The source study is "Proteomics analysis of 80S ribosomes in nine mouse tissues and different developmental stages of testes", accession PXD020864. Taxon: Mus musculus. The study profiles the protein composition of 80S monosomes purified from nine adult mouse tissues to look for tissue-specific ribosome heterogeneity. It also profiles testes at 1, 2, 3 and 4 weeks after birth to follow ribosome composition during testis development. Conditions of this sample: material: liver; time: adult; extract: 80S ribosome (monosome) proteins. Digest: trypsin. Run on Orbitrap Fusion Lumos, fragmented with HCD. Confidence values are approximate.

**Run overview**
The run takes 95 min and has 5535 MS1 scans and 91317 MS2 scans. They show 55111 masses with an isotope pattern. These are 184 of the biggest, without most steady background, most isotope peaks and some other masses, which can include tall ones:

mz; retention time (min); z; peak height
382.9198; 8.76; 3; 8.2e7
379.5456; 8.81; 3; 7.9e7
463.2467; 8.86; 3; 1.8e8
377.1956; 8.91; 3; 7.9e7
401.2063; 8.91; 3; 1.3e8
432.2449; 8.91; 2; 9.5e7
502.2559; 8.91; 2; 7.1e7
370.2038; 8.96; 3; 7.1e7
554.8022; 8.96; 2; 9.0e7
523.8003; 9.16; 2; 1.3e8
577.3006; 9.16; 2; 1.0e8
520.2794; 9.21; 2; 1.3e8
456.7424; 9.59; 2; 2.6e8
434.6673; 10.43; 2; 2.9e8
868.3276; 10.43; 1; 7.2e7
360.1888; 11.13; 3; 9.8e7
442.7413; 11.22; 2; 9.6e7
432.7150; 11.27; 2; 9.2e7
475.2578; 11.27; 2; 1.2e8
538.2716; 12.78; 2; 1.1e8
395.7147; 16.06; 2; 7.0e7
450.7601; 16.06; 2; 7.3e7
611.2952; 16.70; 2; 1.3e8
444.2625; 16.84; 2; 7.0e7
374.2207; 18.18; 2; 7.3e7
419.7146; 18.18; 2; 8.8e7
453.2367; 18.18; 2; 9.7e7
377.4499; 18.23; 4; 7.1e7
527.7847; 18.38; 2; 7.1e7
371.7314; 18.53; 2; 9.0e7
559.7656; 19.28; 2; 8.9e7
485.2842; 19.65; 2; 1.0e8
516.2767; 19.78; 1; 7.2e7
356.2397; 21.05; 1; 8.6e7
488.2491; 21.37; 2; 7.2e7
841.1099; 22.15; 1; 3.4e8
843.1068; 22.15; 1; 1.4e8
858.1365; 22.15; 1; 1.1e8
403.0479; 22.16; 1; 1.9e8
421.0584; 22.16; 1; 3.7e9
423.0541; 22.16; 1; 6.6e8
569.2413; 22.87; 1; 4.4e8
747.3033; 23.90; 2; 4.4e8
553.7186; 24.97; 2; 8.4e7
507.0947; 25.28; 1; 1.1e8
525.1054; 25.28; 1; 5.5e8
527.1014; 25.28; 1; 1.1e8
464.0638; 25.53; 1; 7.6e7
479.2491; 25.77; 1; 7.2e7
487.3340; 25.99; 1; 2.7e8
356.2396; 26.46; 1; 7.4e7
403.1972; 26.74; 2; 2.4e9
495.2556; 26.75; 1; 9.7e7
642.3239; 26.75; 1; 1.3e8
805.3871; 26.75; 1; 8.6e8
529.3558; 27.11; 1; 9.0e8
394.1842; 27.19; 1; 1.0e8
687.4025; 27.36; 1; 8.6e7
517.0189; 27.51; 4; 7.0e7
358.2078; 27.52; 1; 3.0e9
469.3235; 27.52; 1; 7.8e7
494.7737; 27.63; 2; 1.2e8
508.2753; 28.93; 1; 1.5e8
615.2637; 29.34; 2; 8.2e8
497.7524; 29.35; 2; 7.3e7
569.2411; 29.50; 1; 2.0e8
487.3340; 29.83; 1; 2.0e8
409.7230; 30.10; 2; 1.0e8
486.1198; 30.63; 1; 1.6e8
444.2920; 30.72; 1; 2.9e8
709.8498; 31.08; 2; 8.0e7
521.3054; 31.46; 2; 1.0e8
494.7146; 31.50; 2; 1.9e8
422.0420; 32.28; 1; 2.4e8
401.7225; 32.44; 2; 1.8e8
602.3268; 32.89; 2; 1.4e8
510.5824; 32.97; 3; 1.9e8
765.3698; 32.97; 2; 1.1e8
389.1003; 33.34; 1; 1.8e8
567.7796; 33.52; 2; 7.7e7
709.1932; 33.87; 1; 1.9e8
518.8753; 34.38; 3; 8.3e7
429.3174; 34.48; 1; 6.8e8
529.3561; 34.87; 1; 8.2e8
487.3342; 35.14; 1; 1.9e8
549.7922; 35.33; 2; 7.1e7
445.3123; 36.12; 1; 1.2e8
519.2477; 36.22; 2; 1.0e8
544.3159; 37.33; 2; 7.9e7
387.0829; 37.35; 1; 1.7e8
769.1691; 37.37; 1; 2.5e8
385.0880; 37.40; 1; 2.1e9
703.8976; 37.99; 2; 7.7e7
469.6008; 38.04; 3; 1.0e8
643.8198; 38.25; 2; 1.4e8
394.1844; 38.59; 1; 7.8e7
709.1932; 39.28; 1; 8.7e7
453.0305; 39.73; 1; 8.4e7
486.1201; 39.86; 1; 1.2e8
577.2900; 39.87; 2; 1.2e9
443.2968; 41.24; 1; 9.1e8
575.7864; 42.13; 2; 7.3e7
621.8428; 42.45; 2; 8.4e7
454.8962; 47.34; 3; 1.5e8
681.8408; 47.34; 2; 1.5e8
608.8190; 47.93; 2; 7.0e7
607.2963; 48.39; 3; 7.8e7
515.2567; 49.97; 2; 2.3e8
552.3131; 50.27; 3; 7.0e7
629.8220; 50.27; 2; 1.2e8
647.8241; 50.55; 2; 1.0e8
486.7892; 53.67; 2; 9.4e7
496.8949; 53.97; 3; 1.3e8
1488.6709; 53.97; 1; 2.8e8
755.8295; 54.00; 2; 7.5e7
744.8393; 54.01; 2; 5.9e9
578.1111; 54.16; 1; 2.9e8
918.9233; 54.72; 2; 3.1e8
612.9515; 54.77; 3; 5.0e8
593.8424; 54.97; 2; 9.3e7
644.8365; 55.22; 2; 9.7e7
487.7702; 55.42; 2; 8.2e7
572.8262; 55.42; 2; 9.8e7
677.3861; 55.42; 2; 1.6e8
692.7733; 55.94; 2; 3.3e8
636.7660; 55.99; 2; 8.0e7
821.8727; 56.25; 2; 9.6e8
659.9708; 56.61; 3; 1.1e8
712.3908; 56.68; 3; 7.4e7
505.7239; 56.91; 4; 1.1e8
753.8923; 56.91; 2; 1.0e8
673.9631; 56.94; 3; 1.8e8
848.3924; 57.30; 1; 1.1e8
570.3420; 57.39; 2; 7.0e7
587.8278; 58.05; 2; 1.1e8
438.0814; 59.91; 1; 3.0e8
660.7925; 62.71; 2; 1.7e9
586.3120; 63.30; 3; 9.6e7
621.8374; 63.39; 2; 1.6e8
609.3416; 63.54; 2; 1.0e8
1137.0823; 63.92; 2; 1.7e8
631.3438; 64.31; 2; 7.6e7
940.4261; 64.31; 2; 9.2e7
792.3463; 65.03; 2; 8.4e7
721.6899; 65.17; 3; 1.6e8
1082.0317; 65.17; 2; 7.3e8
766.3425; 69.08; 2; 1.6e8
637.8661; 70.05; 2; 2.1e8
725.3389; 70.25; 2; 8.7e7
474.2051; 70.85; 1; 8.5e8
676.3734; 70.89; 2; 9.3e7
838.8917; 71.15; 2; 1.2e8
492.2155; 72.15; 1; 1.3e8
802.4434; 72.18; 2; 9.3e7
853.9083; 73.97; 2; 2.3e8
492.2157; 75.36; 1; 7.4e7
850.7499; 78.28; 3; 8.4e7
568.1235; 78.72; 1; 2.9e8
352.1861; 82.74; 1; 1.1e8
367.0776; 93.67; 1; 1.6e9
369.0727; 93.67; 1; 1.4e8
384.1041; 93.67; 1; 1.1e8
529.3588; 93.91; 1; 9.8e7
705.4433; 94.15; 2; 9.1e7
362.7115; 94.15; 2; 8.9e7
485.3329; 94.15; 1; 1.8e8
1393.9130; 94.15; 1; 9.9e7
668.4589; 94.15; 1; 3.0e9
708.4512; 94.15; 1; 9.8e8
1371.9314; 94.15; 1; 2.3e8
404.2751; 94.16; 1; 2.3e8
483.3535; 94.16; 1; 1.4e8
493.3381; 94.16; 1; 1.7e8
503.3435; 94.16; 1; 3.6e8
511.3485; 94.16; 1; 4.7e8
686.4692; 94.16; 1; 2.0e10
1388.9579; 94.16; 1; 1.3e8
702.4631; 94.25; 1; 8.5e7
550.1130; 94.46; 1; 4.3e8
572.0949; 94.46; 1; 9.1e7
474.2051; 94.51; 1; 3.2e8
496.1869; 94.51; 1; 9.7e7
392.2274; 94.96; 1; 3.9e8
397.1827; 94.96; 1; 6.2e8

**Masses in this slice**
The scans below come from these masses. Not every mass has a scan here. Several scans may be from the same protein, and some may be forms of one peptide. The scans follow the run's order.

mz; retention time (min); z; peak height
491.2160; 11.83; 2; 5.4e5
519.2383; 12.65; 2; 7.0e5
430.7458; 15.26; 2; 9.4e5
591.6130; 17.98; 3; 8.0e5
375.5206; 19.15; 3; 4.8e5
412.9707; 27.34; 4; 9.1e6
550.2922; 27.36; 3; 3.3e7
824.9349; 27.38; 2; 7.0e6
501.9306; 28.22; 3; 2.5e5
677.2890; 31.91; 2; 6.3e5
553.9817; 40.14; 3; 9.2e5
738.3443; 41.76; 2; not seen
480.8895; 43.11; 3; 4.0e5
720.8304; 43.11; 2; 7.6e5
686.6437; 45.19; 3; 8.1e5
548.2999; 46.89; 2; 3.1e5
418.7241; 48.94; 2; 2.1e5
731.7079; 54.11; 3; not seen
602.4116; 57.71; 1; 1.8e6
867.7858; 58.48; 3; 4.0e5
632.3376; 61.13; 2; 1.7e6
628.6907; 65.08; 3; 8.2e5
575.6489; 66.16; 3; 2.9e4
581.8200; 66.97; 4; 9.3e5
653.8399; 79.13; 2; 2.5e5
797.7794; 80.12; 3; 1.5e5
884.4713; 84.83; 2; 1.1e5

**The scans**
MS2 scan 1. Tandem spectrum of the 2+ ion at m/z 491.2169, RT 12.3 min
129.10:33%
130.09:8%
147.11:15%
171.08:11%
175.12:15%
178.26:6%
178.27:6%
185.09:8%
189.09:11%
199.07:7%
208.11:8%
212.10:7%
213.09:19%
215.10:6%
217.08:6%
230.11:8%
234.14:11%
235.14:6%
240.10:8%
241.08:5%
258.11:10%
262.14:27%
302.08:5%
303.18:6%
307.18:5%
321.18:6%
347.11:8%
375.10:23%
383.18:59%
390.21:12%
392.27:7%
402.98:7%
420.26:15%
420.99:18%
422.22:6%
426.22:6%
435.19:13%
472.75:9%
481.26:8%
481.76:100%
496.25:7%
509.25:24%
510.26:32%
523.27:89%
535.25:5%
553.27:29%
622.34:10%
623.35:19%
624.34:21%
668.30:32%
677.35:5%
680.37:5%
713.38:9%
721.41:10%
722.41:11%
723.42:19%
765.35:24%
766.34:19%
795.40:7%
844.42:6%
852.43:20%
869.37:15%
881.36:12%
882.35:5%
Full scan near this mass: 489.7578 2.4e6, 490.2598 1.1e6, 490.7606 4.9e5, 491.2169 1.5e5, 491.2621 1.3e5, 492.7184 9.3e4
ID: ESPDYSQR
Match probability: 0.99
Could also be: none
Fragment ions: 383.18 y6++ | 668.30 y5 | 553.27 y4 | 765.35 y6 | 175.12 y1 | 390.21 y3 | 189.09 a2 | 199.07 b2-H2O | 217.08 b2 | 303.18 y2
Another precursor seems to contribute: QEVISTSSK [z=2] - 147.11 y1 | 234.14 y2 | 258.11 b2 | 321.18 y3 | 422.22 y4 | 509.25 y5 | 721.41 y7

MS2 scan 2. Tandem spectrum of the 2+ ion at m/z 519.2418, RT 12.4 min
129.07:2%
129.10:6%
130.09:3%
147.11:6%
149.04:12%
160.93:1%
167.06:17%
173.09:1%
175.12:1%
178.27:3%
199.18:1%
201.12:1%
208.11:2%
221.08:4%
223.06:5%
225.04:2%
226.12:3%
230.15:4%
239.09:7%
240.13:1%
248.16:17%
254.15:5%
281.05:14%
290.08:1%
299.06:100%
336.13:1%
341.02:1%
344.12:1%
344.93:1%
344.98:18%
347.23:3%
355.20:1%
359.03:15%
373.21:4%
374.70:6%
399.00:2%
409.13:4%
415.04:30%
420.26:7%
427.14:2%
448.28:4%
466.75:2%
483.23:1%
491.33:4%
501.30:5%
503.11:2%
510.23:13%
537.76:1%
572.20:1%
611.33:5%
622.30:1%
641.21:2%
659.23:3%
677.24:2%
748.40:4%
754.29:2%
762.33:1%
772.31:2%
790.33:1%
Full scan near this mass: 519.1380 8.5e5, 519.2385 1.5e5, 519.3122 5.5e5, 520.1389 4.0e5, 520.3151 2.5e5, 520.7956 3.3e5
ID: EC(cam)HYSITK
Match probability: 0.90
Could also be: none
Fragment ions: 248.16 y2 | 510.23 prec-H2O++ | 147.11 y1 | 129.10 y1-H2O | 374.70 y6++ | 611.33 y5 | 448.28 y4 | 748.40 y6 | 409.13 b3-H2O | 230.15 y2-H2O | 130.09 y1-NH3 | 659.23 b5-H2O | 677.24 b5 | 772.31 b6-H2O | 427.14 b3 | 572.20 b4-H2O | 290.08 b2 | 790.33 b6

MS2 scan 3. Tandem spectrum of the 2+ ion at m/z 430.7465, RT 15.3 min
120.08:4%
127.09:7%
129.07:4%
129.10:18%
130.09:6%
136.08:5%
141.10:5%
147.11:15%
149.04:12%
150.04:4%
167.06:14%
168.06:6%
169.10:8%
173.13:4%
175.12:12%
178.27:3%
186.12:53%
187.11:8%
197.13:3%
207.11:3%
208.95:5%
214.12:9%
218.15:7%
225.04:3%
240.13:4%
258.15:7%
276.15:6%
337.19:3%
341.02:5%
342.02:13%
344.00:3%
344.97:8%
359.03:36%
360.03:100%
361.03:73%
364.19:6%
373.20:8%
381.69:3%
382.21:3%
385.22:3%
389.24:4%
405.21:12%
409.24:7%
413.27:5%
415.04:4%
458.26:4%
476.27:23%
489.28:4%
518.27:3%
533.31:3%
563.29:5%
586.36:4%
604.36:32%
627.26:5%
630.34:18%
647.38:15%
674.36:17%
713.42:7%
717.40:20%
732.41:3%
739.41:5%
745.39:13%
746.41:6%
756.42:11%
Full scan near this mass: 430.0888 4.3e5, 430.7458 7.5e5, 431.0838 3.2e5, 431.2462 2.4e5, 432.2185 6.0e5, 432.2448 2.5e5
ID: NVK(carb)SLEK
Match probability: 0.90
Could also be: none
Fragment ions: 186.12 a2 | 476.27 y4 | 630.34 y5-NH3 | 129.10 y1-H2O | 647.38 y5 | 147.11 y1 | 214.12 b2 | 258.15 y2-H2O | 130.09 y1-NH3 | 276.15 y2 | 389.24 y3 | 458.26 y4-H2O | 385.22 b3

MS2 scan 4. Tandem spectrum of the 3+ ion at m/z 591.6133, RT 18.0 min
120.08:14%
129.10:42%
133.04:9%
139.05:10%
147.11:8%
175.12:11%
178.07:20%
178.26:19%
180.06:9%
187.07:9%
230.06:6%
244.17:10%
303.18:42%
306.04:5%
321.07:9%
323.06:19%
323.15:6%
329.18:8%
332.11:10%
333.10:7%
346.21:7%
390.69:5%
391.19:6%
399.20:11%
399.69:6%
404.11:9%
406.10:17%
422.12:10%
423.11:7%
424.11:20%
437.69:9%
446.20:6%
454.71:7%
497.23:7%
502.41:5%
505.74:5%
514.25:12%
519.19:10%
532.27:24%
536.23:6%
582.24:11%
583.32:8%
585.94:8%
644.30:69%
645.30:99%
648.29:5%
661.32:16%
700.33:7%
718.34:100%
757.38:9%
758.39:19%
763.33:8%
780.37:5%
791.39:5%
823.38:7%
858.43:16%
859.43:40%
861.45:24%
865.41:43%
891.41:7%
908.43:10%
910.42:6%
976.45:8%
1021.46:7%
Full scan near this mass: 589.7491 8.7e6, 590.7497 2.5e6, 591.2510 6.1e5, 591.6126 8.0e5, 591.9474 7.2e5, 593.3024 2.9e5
ID: KYKDMNQFGEGEQAK
Match probability: 0.99
Could also be: none
Fragment ions: 718.34 y7 | 644.30 y6-NH3 | 865.41 y8 | 129.10 y1-H2O | 532.27 y5 | 661.32 y6 | 120.08 imm F | 514.25 y5-H2O | 908.43 b7 | 585.94 prec-NH3+++ | 147.11 y1 | 329.18 y3-NH3 | 976.45 y9-NH3 | 454.71 b7++ | 346.21 y3 | 497.23 y9++ | 891.41 b7-NH3 | 700.33 y7-H2O | 446.20 b7-NH3++ | 780.37 b6 | 390.69 b6++

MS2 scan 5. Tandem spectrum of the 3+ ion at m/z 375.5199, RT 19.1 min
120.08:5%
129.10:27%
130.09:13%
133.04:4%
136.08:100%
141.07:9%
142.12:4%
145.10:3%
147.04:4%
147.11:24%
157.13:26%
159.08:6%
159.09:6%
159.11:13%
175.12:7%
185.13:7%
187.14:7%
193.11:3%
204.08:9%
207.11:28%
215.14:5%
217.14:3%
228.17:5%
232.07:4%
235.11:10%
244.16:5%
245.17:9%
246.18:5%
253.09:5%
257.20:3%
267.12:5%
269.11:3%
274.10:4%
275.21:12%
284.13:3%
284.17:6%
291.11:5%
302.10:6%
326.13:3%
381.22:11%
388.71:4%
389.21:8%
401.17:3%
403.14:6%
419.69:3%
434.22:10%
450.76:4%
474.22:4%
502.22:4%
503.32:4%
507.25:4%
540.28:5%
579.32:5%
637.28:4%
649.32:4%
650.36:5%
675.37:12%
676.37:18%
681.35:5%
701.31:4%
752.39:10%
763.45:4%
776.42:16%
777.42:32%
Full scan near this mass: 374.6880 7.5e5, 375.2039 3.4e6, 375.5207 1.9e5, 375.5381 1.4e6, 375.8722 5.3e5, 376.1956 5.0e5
ID: ADSVAWNPHK
Match probability: 0.90
Could also be: none
Fragment ions: 129.10 y1-H2O | 147.11 y1 | 130.09 y1-NH3 | 381.22 y3 | 752.39 y6 | 159.08 a2 | 284.17 y2 | 159.09 imm W | 681.35 y5 | 274.10 b3

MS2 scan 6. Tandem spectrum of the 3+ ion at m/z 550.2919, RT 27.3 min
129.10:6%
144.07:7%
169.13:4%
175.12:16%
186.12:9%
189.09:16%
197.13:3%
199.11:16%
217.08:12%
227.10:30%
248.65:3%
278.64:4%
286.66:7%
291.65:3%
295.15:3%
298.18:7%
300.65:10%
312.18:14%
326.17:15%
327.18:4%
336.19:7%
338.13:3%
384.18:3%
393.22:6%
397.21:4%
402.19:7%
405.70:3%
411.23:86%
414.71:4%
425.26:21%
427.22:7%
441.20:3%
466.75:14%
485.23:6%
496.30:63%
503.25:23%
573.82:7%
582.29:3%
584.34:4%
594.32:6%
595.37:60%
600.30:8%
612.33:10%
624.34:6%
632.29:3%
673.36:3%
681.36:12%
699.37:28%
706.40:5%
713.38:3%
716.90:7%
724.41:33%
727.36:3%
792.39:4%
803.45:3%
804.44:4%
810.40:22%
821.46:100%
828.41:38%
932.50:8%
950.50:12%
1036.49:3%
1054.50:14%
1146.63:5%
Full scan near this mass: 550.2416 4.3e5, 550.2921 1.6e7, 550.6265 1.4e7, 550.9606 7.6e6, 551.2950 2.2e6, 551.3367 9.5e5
ID: DTGKTPVEPEVAIHR
Match probability: 0.99
Could also be: none
Fragment ions: 821.46 y7 | 411.23 y7++ | 496.30 y4 | 595.37 y5 | 828.41 b8 | 724.41 y6 | 227.10 int EP | 699.37 b7 | 503.25 b5 | 810.40 b8-H2O | 425.26 y3 | 175.12 y1 | 199.11 int TP | 189.09 a2 | 326.17 int PVE | 312.18 y2 | 1054.50 b10 | 466.75 y8-H2O++ | 217.08 b2 | 950.50 y8 | 681.36 b7-H2O | 300.65 b6++ | 186.12 int GK | 600.30 b6 | 932.50 y8-H2O | 298.18 y5++ | 402.19 b4 | 716.90 y13++ | 573.82 y10++ | 427.22 int TPVE | 485.23 b5-H2O | 624.34 y11++ | 706.40 y6-H2O | 1146.63 y10 | 397.21 int PEVA | 414.71 b8++ | 169.13 int PV-CO | 804.44 y7-NH3 | 1036.49 b10-H2O | 197.13 int PV | 291.65 b6-H2O++ | 405.70 b8-H2O++ | 248.65 y4++ | 803.45 y7-H2O | 295.15 y2-NH3 | 582.29 b6-H2O

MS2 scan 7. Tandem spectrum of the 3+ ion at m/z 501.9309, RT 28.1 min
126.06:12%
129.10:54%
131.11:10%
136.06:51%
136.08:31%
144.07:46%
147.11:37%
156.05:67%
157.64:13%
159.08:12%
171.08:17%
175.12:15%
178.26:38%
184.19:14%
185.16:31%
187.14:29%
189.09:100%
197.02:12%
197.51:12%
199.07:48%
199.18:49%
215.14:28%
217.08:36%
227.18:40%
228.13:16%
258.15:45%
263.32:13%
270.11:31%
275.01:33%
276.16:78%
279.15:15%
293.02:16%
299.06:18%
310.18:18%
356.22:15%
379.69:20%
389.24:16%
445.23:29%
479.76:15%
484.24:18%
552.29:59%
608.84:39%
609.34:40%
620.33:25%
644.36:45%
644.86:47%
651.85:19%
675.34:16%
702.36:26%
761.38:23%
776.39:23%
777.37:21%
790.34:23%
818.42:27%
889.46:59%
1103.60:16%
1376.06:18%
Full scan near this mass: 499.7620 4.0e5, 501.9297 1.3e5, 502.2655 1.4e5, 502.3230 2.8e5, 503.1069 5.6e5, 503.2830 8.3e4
ID: DTALTIAADKGHYK
Match probability: 0.99
Could also be: none
Fragment ions: 189.09 a2 | 552.29 y10++ | 889.46 y8 | 129.10 y1-H2O | 199.07 b2-H2O | 644.86 y12++ isotope | 644.36 y12++ | 609.34 y11++ isotope | 608.84 y11++ | 147.11 y1 | 217.08 b2 | 136.08 imm Y | 270.11 b3-H2O | 445.23 y8++ | 818.42 y7 | 484.24 b5-H2O | 310.18 y2 | 1103.60 y10

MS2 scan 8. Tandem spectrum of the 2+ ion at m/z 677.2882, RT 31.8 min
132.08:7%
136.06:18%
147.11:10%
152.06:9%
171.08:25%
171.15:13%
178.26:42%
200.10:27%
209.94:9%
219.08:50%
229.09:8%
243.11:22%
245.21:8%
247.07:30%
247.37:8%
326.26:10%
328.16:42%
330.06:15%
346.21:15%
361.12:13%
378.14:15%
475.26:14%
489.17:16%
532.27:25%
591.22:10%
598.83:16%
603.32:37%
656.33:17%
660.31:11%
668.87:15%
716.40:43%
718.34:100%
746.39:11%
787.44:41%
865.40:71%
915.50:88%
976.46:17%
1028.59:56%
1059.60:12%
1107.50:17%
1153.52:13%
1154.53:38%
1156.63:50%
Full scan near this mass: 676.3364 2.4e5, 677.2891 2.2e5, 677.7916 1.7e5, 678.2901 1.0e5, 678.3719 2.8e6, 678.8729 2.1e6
Compared with scan 4, this peptide measures about 419.26 Da lighter. Recurring here: that scan's y1, y3, y5, y7 and y8. Shifted by that mass: scan 4's b6 to 361.12 (b3 here), b7 to 489.17 (b4 here).
ID: DMNQFGEGEQAK
Match probability: 0.99
Could also be: none
Fragment ions: 718.34 y7 | 865.40 y8 | 219.08 a2 | 247.07 b2 | 532.27 y5 | 1107.50 y10 | 489.17 b4 | 346.21 y3 | 361.12 b3 | 147.11 y1

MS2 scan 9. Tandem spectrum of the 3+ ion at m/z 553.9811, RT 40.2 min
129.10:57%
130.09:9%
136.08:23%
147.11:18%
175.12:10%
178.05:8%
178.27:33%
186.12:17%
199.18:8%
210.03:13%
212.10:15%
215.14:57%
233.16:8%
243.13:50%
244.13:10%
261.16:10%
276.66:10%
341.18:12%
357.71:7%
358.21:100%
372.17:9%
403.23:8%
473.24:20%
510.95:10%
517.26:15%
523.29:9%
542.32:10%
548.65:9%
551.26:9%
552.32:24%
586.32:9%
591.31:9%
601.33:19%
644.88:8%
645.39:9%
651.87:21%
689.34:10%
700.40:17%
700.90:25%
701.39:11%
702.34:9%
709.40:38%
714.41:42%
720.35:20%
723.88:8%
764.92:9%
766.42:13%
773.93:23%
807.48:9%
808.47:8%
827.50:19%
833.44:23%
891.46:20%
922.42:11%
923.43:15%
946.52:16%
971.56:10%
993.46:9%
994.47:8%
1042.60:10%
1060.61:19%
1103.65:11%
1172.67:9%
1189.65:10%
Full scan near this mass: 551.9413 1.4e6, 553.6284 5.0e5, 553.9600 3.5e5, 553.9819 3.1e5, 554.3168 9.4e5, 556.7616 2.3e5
ID: LEEGKYLILKDPNK
Match probability: 0.99
Could also be: none
Fragment ions: 358.21 y3 | 215.14 a2 | 129.10 y1-H2O | 243.13 b2 | 714.41 y6 | 709.40 y12++ | 700.90 y12-NH3++ | 552.32 y9++ | 136.08 imm Y | 833.44 b7 | 773.93 y13++ | 651.87 b11++ | 720.35 b6 | 473.24 y4 | 601.33 y5 | 827.50 y7 | 147.11 y1 | 186.12 int GK | 700.40 b12++ | 946.52 b8 | 212.10 int PN | 341.18 y3-NH3 | 1103.65 y9 | 1042.60 b9-NH3 | 261.16 y2 | 244.13 y2-NH3 | 702.34 b6-H2O | 764.92 y13-H2O++ | 372.17 b3 | 130.09 y1-NH3 | 644.88 y11++ | 357.71 y6++

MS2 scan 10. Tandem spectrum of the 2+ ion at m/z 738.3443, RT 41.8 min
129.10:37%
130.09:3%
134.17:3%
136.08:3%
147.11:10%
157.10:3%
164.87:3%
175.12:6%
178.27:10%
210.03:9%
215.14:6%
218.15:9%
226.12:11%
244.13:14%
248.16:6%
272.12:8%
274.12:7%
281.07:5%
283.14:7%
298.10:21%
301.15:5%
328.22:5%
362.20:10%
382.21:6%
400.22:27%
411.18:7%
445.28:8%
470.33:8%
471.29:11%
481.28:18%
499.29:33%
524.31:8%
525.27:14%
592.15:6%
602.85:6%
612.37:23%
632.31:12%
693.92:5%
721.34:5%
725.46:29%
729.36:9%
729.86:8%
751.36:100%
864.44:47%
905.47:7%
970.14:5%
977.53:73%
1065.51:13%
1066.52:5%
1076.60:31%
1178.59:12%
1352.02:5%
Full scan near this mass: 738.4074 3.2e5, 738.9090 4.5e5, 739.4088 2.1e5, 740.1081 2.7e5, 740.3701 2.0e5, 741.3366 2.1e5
ID: C(cam)HLC(cam)MESIVQAK
Match probability: 0.90
Could also be: none
Fragment ions: 129.10 y1-H2O | 298.10 b2 | 1065.51 y9 | 1178.59 y10 | 147.11 y1 | 218.15 y2 | 445.28 y4 | 411.18 b3 | 905.47 y8 | 130.09 y1-NH3
Another precursor seems to contribute: VGDKVLLPEYGGTK [z=2] - 157.10 b2 | 248.16 y2 | 272.12 b3 | 362.20 y4 | 400.22 b4 | 499.29 b5 | 525.27 y5 | 612.37 b6 | 725.46 b7 | 751.36 y7 | 864.44 y8 | 977.53 y9 | 1076.60 y10

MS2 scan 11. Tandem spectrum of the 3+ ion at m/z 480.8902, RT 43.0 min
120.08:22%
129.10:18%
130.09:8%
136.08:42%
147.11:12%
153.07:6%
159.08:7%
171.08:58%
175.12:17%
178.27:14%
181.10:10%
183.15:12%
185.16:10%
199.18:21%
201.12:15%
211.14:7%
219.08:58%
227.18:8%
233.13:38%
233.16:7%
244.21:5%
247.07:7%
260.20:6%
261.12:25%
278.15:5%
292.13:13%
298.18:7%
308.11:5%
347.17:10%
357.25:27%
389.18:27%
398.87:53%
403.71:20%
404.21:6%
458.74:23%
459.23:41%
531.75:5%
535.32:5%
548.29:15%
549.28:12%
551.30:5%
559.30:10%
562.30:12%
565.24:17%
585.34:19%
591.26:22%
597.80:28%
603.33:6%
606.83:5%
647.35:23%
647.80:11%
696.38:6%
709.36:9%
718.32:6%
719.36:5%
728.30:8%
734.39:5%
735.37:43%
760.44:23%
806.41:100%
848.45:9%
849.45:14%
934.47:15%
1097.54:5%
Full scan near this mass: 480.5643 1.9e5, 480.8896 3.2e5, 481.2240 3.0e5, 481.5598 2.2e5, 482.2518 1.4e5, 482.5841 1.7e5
ID: DMPYQPFSKGDR
Match probability: 0.99
Could also be: none
Fragment ions: 806.41 y7 | 219.08 a2 | 398.87 y10+++ | 136.08 imm Y | 459.23 y8-NH3++ | 597.80 y10++ | 389.18 int PYQ | 458.74 y8-H2O++ | 120.08 imm F | 403.71 y7++ | 175.12 y1 | 934.47 y8 | 549.28 y9++ | 562.30 y5 | 347.17 y3 | 709.36 y6 | 247.07 b2 | 1097.54 y9

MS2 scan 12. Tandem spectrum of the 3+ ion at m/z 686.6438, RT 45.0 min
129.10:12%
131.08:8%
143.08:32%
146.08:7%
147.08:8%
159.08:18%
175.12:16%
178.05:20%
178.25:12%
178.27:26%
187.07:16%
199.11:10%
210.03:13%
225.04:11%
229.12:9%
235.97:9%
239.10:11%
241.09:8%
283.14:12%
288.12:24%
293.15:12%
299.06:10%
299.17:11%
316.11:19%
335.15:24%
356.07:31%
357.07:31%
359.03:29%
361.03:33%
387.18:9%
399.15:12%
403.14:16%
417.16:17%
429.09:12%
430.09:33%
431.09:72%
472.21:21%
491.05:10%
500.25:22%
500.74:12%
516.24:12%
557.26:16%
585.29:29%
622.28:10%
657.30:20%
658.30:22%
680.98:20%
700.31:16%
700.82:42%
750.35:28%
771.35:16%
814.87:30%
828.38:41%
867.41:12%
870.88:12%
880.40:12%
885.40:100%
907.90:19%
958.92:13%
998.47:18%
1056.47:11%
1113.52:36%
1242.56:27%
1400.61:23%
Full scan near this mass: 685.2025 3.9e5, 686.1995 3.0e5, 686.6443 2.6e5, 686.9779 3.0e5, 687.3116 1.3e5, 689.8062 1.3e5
ID: AATGEEVSAEDLGGADLHC(cam)R
Match probability: 0.99
Could also be: none
Fragment ions: 885.40 y8 | 700.82 y13++ | 828.38 y7 | 1113.52 y10 | 143.08 b2 | 814.87 y15++ | 585.29 y4 | 750.35 y14++ | 1242.56 y11 | 288.12 int TGE | 335.15 y2 | 1400.61 y13 | 658.30 b7 | 472.21 y3 | 680.98 prec-NH3+++ | 657.30 y12++ | 316.11 int GEE | 907.90 y17++ | 159.08 int TG | 998.47 y9 | 417.16 int TGEE | 175.12 y1 | 557.26 y10++ | 771.35 y6 | 187.07 int GE | 700.31 y5 | 403.14 int SAED | 867.41 y8-H2O | 870.88 y16-NH3++ | 293.15 y4++ | 283.14 b4-H2O | 299.17 int LGGA | 131.08 int TG-CO

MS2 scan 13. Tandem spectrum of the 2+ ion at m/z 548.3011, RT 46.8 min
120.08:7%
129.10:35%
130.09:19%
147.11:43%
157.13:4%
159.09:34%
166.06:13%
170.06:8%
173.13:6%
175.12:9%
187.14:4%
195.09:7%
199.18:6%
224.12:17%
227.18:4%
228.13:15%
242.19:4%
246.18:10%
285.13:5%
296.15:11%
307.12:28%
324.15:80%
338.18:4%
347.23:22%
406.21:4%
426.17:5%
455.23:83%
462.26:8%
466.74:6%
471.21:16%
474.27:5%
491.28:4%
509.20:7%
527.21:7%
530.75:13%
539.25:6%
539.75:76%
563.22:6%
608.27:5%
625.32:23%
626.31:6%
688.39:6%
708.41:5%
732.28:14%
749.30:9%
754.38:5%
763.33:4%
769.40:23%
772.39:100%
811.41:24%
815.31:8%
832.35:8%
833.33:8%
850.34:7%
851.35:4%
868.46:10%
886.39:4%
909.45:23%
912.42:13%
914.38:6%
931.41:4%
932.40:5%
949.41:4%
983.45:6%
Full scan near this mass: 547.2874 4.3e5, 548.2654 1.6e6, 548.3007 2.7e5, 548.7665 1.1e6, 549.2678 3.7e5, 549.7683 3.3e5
ID: unidentified

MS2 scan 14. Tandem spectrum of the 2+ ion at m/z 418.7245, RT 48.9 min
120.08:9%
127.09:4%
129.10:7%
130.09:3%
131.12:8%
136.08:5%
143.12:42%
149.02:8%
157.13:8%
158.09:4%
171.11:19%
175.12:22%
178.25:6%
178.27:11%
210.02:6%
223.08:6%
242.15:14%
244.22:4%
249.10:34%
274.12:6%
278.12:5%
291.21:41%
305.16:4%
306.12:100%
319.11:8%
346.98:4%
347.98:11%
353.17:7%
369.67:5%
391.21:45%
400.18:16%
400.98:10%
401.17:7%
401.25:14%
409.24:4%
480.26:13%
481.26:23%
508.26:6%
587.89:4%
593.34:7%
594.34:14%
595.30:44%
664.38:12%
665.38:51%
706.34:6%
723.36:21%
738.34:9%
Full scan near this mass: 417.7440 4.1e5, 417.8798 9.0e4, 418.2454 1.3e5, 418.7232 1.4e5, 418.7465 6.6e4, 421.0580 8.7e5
ID: IGAC(cam)FLR
Match probability: 0.45
Could also be: none
Fragment ions: 595.30 y4 | 143.12 a2 | 175.12 y1 | 723.36 y6 | 171.11 b2 | 242.15 b3 | 120.08 imm F | 706.34 y6-NH3 | 158.09 y1-NH3

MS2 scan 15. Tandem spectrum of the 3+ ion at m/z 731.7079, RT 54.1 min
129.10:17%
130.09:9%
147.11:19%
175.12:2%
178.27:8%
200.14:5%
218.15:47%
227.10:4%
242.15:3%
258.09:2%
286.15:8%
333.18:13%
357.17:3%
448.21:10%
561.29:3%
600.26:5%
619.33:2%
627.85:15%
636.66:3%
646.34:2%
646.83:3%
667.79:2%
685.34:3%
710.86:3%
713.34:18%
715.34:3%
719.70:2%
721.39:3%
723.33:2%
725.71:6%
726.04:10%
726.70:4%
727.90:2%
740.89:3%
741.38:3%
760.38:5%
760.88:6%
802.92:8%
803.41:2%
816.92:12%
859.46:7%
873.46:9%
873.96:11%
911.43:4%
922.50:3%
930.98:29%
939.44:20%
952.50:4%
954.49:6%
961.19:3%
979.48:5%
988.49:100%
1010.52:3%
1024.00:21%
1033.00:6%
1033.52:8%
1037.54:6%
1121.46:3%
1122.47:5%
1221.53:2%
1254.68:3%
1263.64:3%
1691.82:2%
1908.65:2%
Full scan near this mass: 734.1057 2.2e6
ID: (ac)-SRPC(cam)GLPEPVRNNLIDDAK
Match probability: 0.99
Could also be: none
Fragment ions: 988.49 b17++ | 218.15 y2 | 930.98 b16++ | 1024.00 b18++ | 939.44 b8 | 147.11 y1 | 713.34 b6 | 129.10 y1-H2O | 627.85 y11++ | 333.18 y3 | 816.92 b14++ | 873.96 b15++ isotope | 726.04 prec-NH3+++ | 448.21 y4 | 873.46 b15++ | 130.09 y1-NH3 | 286.15 b2 | 725.71 prec-H2O+++ | 760.88 b13++ isotope | 954.49 y17++ | 760.38 b13++ | 200.14 y2-H2O | 979.48 b17-H2O++ | 600.26 b5 | 227.10 int PE | 646.83 b11++ isotope | 1254.68 y11 | 740.89 y13++ | 357.17 b6++ | 561.29 y5 | 619.33 y11-NH3++ | 646.34 b11++ | 258.09 int PC(cam)

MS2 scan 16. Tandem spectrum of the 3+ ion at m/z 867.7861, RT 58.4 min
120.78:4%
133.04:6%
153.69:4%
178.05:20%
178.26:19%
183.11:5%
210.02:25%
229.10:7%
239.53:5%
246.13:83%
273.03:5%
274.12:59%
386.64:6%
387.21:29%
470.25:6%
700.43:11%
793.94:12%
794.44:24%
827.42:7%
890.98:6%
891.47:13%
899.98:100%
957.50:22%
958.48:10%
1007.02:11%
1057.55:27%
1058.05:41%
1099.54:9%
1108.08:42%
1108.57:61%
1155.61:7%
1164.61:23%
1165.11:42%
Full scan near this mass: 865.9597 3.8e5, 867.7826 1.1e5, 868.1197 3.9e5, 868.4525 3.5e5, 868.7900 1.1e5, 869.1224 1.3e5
ID: C(cam)LLTTVDPDTGISDRKEPLETLK
Match probability: 0.90
Could also be: none
Fragment ions: 899.98 y16++ | 246.13 a2 | 274.12 b2 | 1108.08 y20++ | 1165.11 y21++ isotope | 1058.05 y19++ isotope | 387.21 b3 | 1057.55 y19++ | 1164.61 y21++ | 957.50 y17++ | 891.47 y16-NH3++ | 793.94 y14++ | 1007.02 y18++ | 700.43 y6 | 1155.61 y21-H2O++ | 470.25 b4-H2O | 133.04 a1 | 890.98 y16-H2O++

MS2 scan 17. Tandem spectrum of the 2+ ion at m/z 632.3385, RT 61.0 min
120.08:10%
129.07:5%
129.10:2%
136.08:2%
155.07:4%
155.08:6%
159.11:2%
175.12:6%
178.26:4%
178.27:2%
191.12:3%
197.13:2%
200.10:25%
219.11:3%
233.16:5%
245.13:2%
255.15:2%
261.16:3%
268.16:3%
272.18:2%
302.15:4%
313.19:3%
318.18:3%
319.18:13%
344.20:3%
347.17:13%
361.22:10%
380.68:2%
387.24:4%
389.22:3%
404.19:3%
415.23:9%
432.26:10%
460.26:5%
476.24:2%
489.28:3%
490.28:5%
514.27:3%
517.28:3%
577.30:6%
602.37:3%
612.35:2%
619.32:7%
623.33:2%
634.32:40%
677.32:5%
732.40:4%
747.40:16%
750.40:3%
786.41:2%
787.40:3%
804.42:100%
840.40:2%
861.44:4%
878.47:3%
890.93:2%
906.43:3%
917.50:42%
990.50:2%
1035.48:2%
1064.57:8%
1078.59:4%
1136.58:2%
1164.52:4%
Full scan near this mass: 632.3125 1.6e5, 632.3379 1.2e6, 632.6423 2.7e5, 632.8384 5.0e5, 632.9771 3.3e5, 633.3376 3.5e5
ID: GAAFLGLGTDSVR
Match probability: 0.99
Could also be: none
Fragment ions: 804.42 y8 | 917.50 y9 | 634.32 y6 | 200.10 b3 | 747.40 y7 | 347.17 b4 | 319.18 a4 | 361.22 y3 | 120.08 imm F | 432.26 a5 | 1064.57 y10 | 577.30 y5 | 175.12 y1 | 233.16 int FL-CO | 460.26 b5 | 129.07 b2 | 489.28 a6 | 191.12 int AF-CO | 318.18 int FLG | 219.11 int AF | 261.16 int FL | 517.28 b6 | 787.40 y8-NH3 | 389.22 int AFLG | 786.41 y8-H2O | 990.50 b11 | 476.24 y4 | 623.33 prec-H2O++ | 612.35 b7-H2O
Another precursor seems to contribute: RLDEYTQEEIEAFPR [z=3] - 490.28 y4 | 619.32 y5 | 677.32 b5 | 732.40 y6 | 861.44 y7 | 906.43 b7 | 1035.48 b8 | 1164.52 b9

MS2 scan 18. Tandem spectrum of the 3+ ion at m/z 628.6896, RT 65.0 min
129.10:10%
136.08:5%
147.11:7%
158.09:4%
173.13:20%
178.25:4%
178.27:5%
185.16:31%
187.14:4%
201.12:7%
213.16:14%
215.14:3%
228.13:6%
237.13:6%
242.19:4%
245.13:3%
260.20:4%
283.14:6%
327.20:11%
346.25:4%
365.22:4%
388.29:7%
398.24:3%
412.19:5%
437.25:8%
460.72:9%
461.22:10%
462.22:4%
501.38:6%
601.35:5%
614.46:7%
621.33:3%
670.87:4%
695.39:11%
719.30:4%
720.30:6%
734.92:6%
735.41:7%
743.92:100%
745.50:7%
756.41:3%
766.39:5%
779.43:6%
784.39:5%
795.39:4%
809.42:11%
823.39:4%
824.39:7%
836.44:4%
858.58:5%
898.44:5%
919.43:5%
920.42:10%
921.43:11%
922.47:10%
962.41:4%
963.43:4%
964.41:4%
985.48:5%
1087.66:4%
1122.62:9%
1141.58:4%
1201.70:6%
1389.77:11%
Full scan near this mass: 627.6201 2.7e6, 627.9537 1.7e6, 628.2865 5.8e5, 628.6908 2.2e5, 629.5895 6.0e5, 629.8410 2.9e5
ID: VLNAPPGISLISFNDKAK
Match probability: 0.90
Could also be: none
Fragment ions: 743.92 y14++ | 185.16 a2 | 213.16 b2 | 327.20 b3 | 809.42 y7 | 1389.77 y13 | 695.39 y13++ | 129.10 y1-H2O | 1122.62 y10 | 147.11 y1 | 735.41 y14-NH3++ | 201.12 y2-NH3 | 779.43 y15++ | 228.13 int LN | 283.14 int NAP | 734.92 y14-H2O++ | 365.22 int PPGI | 346.25 y3 | 398.24 b4

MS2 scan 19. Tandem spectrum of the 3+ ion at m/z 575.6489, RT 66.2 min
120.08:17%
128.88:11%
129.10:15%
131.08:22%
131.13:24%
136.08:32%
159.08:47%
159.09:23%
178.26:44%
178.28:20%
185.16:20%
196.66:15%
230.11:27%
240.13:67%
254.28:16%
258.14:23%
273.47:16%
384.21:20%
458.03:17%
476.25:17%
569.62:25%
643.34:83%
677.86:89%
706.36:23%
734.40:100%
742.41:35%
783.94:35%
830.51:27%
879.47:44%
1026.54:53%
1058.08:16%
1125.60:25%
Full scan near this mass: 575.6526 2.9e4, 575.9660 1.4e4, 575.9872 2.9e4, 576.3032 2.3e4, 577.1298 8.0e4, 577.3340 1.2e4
ID: ASVITQVFHVPLEER
Match probability: 0.99
Could also be: none
Fragment ions: 734.40 y12++ | 677.86 y11++ | 643.34 y5 | 240.13 b3-H2O | 1026.54 y8 | 159.08 b2 | 879.47 y7 | 783.94 y13++ | 742.41 y6 | 230.11 int TQ | 1125.60 y9 | 258.14 b3 | 131.08 a2 | 476.25 int TQVF | 120.08 imm F

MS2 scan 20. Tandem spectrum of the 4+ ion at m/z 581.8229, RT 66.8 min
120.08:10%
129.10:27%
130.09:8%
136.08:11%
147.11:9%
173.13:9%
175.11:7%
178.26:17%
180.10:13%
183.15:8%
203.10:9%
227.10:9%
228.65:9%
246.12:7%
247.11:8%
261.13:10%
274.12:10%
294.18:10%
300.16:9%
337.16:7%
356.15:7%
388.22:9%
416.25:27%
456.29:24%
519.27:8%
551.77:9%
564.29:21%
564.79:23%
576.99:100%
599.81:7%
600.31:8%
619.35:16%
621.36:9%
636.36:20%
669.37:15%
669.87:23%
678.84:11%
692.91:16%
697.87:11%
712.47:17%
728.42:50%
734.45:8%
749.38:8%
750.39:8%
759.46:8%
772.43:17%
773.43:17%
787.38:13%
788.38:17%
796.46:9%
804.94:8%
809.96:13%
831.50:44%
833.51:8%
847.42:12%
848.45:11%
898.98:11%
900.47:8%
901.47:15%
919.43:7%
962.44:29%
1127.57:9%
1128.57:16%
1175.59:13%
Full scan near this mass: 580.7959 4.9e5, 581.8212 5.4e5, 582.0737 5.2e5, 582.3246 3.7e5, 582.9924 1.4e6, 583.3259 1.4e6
ID: (carb)-GVHTVKNPENFKVPLDVIFK
Match probability: 0.30
Could also be: none
Fragment ions: 831.50 y7 | 416.25 y7++ | 129.10 y1-H2O | 773.43 y13++ | 901.47 b16-NH3++ | 697.87 b12++ | 294.18 y2 | 120.08 imm F | 147.11 y1 | 551.77 b10-NH3++ | 621.36 y5 | 130.09 y1-NH3 | 519.27 b5-H2O | 734.45 y6 | 337.16 b3

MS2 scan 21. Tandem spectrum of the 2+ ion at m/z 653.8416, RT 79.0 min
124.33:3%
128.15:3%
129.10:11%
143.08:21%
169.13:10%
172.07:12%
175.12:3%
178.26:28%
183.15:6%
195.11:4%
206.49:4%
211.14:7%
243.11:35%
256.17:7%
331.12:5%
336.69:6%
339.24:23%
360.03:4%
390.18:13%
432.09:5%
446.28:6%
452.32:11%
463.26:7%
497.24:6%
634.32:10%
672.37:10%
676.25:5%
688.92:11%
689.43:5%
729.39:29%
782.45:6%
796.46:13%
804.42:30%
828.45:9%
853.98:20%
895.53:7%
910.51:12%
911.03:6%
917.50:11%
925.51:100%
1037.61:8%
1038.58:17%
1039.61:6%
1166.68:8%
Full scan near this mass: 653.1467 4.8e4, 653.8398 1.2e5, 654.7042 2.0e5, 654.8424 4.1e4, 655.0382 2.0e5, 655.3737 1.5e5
Relative to scan 17, the neutral mass is about 43.01 Da heavier. The peaks in common include scan 17's y1, y6, y8 and y9. Moved by the same mass: that scan's b2 to 172.07, b3 to 243.11, b4 to 390.18.
ID: (carb)-GAAFLGLGTDSVR
Match probability: 0.85
Could also be: none
Fragment ions: 243.11 b3 | 804.42 y8 | 729.39 y7-H2O | 390.18 b4 | 172.07 b2 | 917.50 y9 | 634.32 y6 | 175.12 y1

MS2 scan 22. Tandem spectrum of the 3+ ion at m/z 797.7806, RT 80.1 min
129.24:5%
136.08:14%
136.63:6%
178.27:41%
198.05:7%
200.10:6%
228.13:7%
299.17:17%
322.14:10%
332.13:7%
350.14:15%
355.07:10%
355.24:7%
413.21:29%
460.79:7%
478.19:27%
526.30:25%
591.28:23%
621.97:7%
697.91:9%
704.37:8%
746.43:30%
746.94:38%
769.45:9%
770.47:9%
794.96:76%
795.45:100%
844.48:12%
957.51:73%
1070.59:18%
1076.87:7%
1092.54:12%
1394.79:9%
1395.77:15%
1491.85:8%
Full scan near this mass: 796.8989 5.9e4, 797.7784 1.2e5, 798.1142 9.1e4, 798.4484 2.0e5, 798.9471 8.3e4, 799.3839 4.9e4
ID: (ac)-GSYQLLVPPPEALSKPLSVPTR
Match probability: 0.90
Could also be: none
Fragment ions: 795.45 y15++ isotope | 794.96 y15++ | 746.94 y14++ isotope | 746.43 y14++ | 478.19 b4 | 591.28 b5 | 350.14 b3 | 136.08 imm Y | 844.48 y16++ | 322.14 a3 | 697.91 y13++ | 1394.79 y13 | 769.45 y7 | 1491.85 y14 | 704.37 b6 | 228.13 y4-NH3++ | 332.13 b3-H2O

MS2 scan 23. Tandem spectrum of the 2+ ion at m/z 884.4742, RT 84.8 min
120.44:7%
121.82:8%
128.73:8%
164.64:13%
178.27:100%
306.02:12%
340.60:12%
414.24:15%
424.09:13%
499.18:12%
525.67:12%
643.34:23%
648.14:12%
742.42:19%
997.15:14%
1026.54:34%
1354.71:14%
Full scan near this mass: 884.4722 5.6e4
ID: (carb)-ASVITQVFHVPLEER
Match probability: 0.35
Could also be: none
Fragment ions: 1026.54 b9 | 643.34 b6 | 742.42 b7 | 414.24 b4 | 1354.71 y11

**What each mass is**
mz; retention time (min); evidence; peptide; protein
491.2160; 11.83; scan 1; ESPDYSQR; Csad
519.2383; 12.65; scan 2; EC(cam)HYSITK; Csad
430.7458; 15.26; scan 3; NVK(carb)SLEK; Rps20
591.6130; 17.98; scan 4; KYKDMNQFGEGEQAK; Hdlbp
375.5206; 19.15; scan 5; ADSVAWNPHK; Csad (or a close relative)
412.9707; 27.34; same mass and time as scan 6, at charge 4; DTGKTPVEPEVAIHR; Rps20
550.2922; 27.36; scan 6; DTGKTPVEPEVAIHR; Rps20
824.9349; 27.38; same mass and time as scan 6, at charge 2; DTGKTPVEPEVAIHR; Rps20
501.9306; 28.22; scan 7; DTALTIAADKGHYK; Ankrd17
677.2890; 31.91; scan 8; DMNQFGEGEQAK; Hdlbp
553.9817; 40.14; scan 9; LEEGKYLILKDPNK; Eif3d
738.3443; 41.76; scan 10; C(cam)HLC(cam)MESIVQAK; Ankrd17
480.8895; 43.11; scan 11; DMPYQPFSKGDR; Eif3d
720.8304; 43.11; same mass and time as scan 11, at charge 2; DMPYQPFSKGDR; Eif3d
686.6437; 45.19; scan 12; AATGEEVSAEDLGGADLHC(cam)R; Mccc2
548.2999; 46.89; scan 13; unassigned; -
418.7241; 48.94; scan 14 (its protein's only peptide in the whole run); IGAC(cam)FLR (only a guess); Arhgef40, if the peptide is right (rests on one peptide)
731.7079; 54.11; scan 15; (ac)-SRPC(cam)GLPEPVRNNLIDDAK; Nudt7
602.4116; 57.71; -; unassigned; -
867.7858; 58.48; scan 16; C(cam)LLTTVDPDTGISDRKEPLETLK; Mtarc1
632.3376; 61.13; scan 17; GAAFLGLGTDSVR; Csad
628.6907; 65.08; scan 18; VLNAPPGISLISFNDKAK; Agxt
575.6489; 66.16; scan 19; ASVITQVFHVPLEER; Hdlbp
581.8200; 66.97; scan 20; (carb)-GVHTVKNPENFKVPLDVIFK (only a guess); Lamp2, if the peptide is right
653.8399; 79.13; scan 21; (carb)-GAAFLGLGTDSVR; Csad
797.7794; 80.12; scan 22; (ac)-GSYQLLVPPPEALSKPLSVPTR; Agxt
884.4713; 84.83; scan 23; (carb)-ASVITQVFHVPLEER (only a guess); Hdlbp, if the peptide is right

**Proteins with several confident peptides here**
- Scans 1, 2, 5, 17 and 21: 4 peptides of Cysteine sulfinic acid decarboxylase (Csad, Q9DBE0). These scans cover residues 189-209, 296-305 and 426-433 of its 493 residues. 1 of the peptides could also come from a close relative.
- Scans 3 and 6: 2 peptides of Small ribosomal subunit protein uS10 (Rps20, P60867). These scans cover residues 5-19 and 28-34 of its 119 residues.
- Scans 4, 8 and 19: 3 peptides of Vigilin (Hdlbp, Q8VDJ3). These scans cover residues 73-102 of its 1268 residues. Scan 23 may belong here too.
- Scans 7 and 10: 2 peptides of Ankyrin repeat domain-containing protein 17 (Ankrd17, Q99NH0). These scans cover residues 1317-1330 and 1430-1441 of its 2603 residues.
- Scans 9 and 11: 2 peptides of Eukaryotic translation initiation factor 3 subunit D (Eif3d, O70194). These scans cover residues 27-38 and 501-514 of its 548 residues.
- Scans 18 and 22: 2 peptides of Alanine--glyoxylate aminotransferase (Agxt, O35423). These scans cover residues 24-45 and 232-249 of its 414 residues.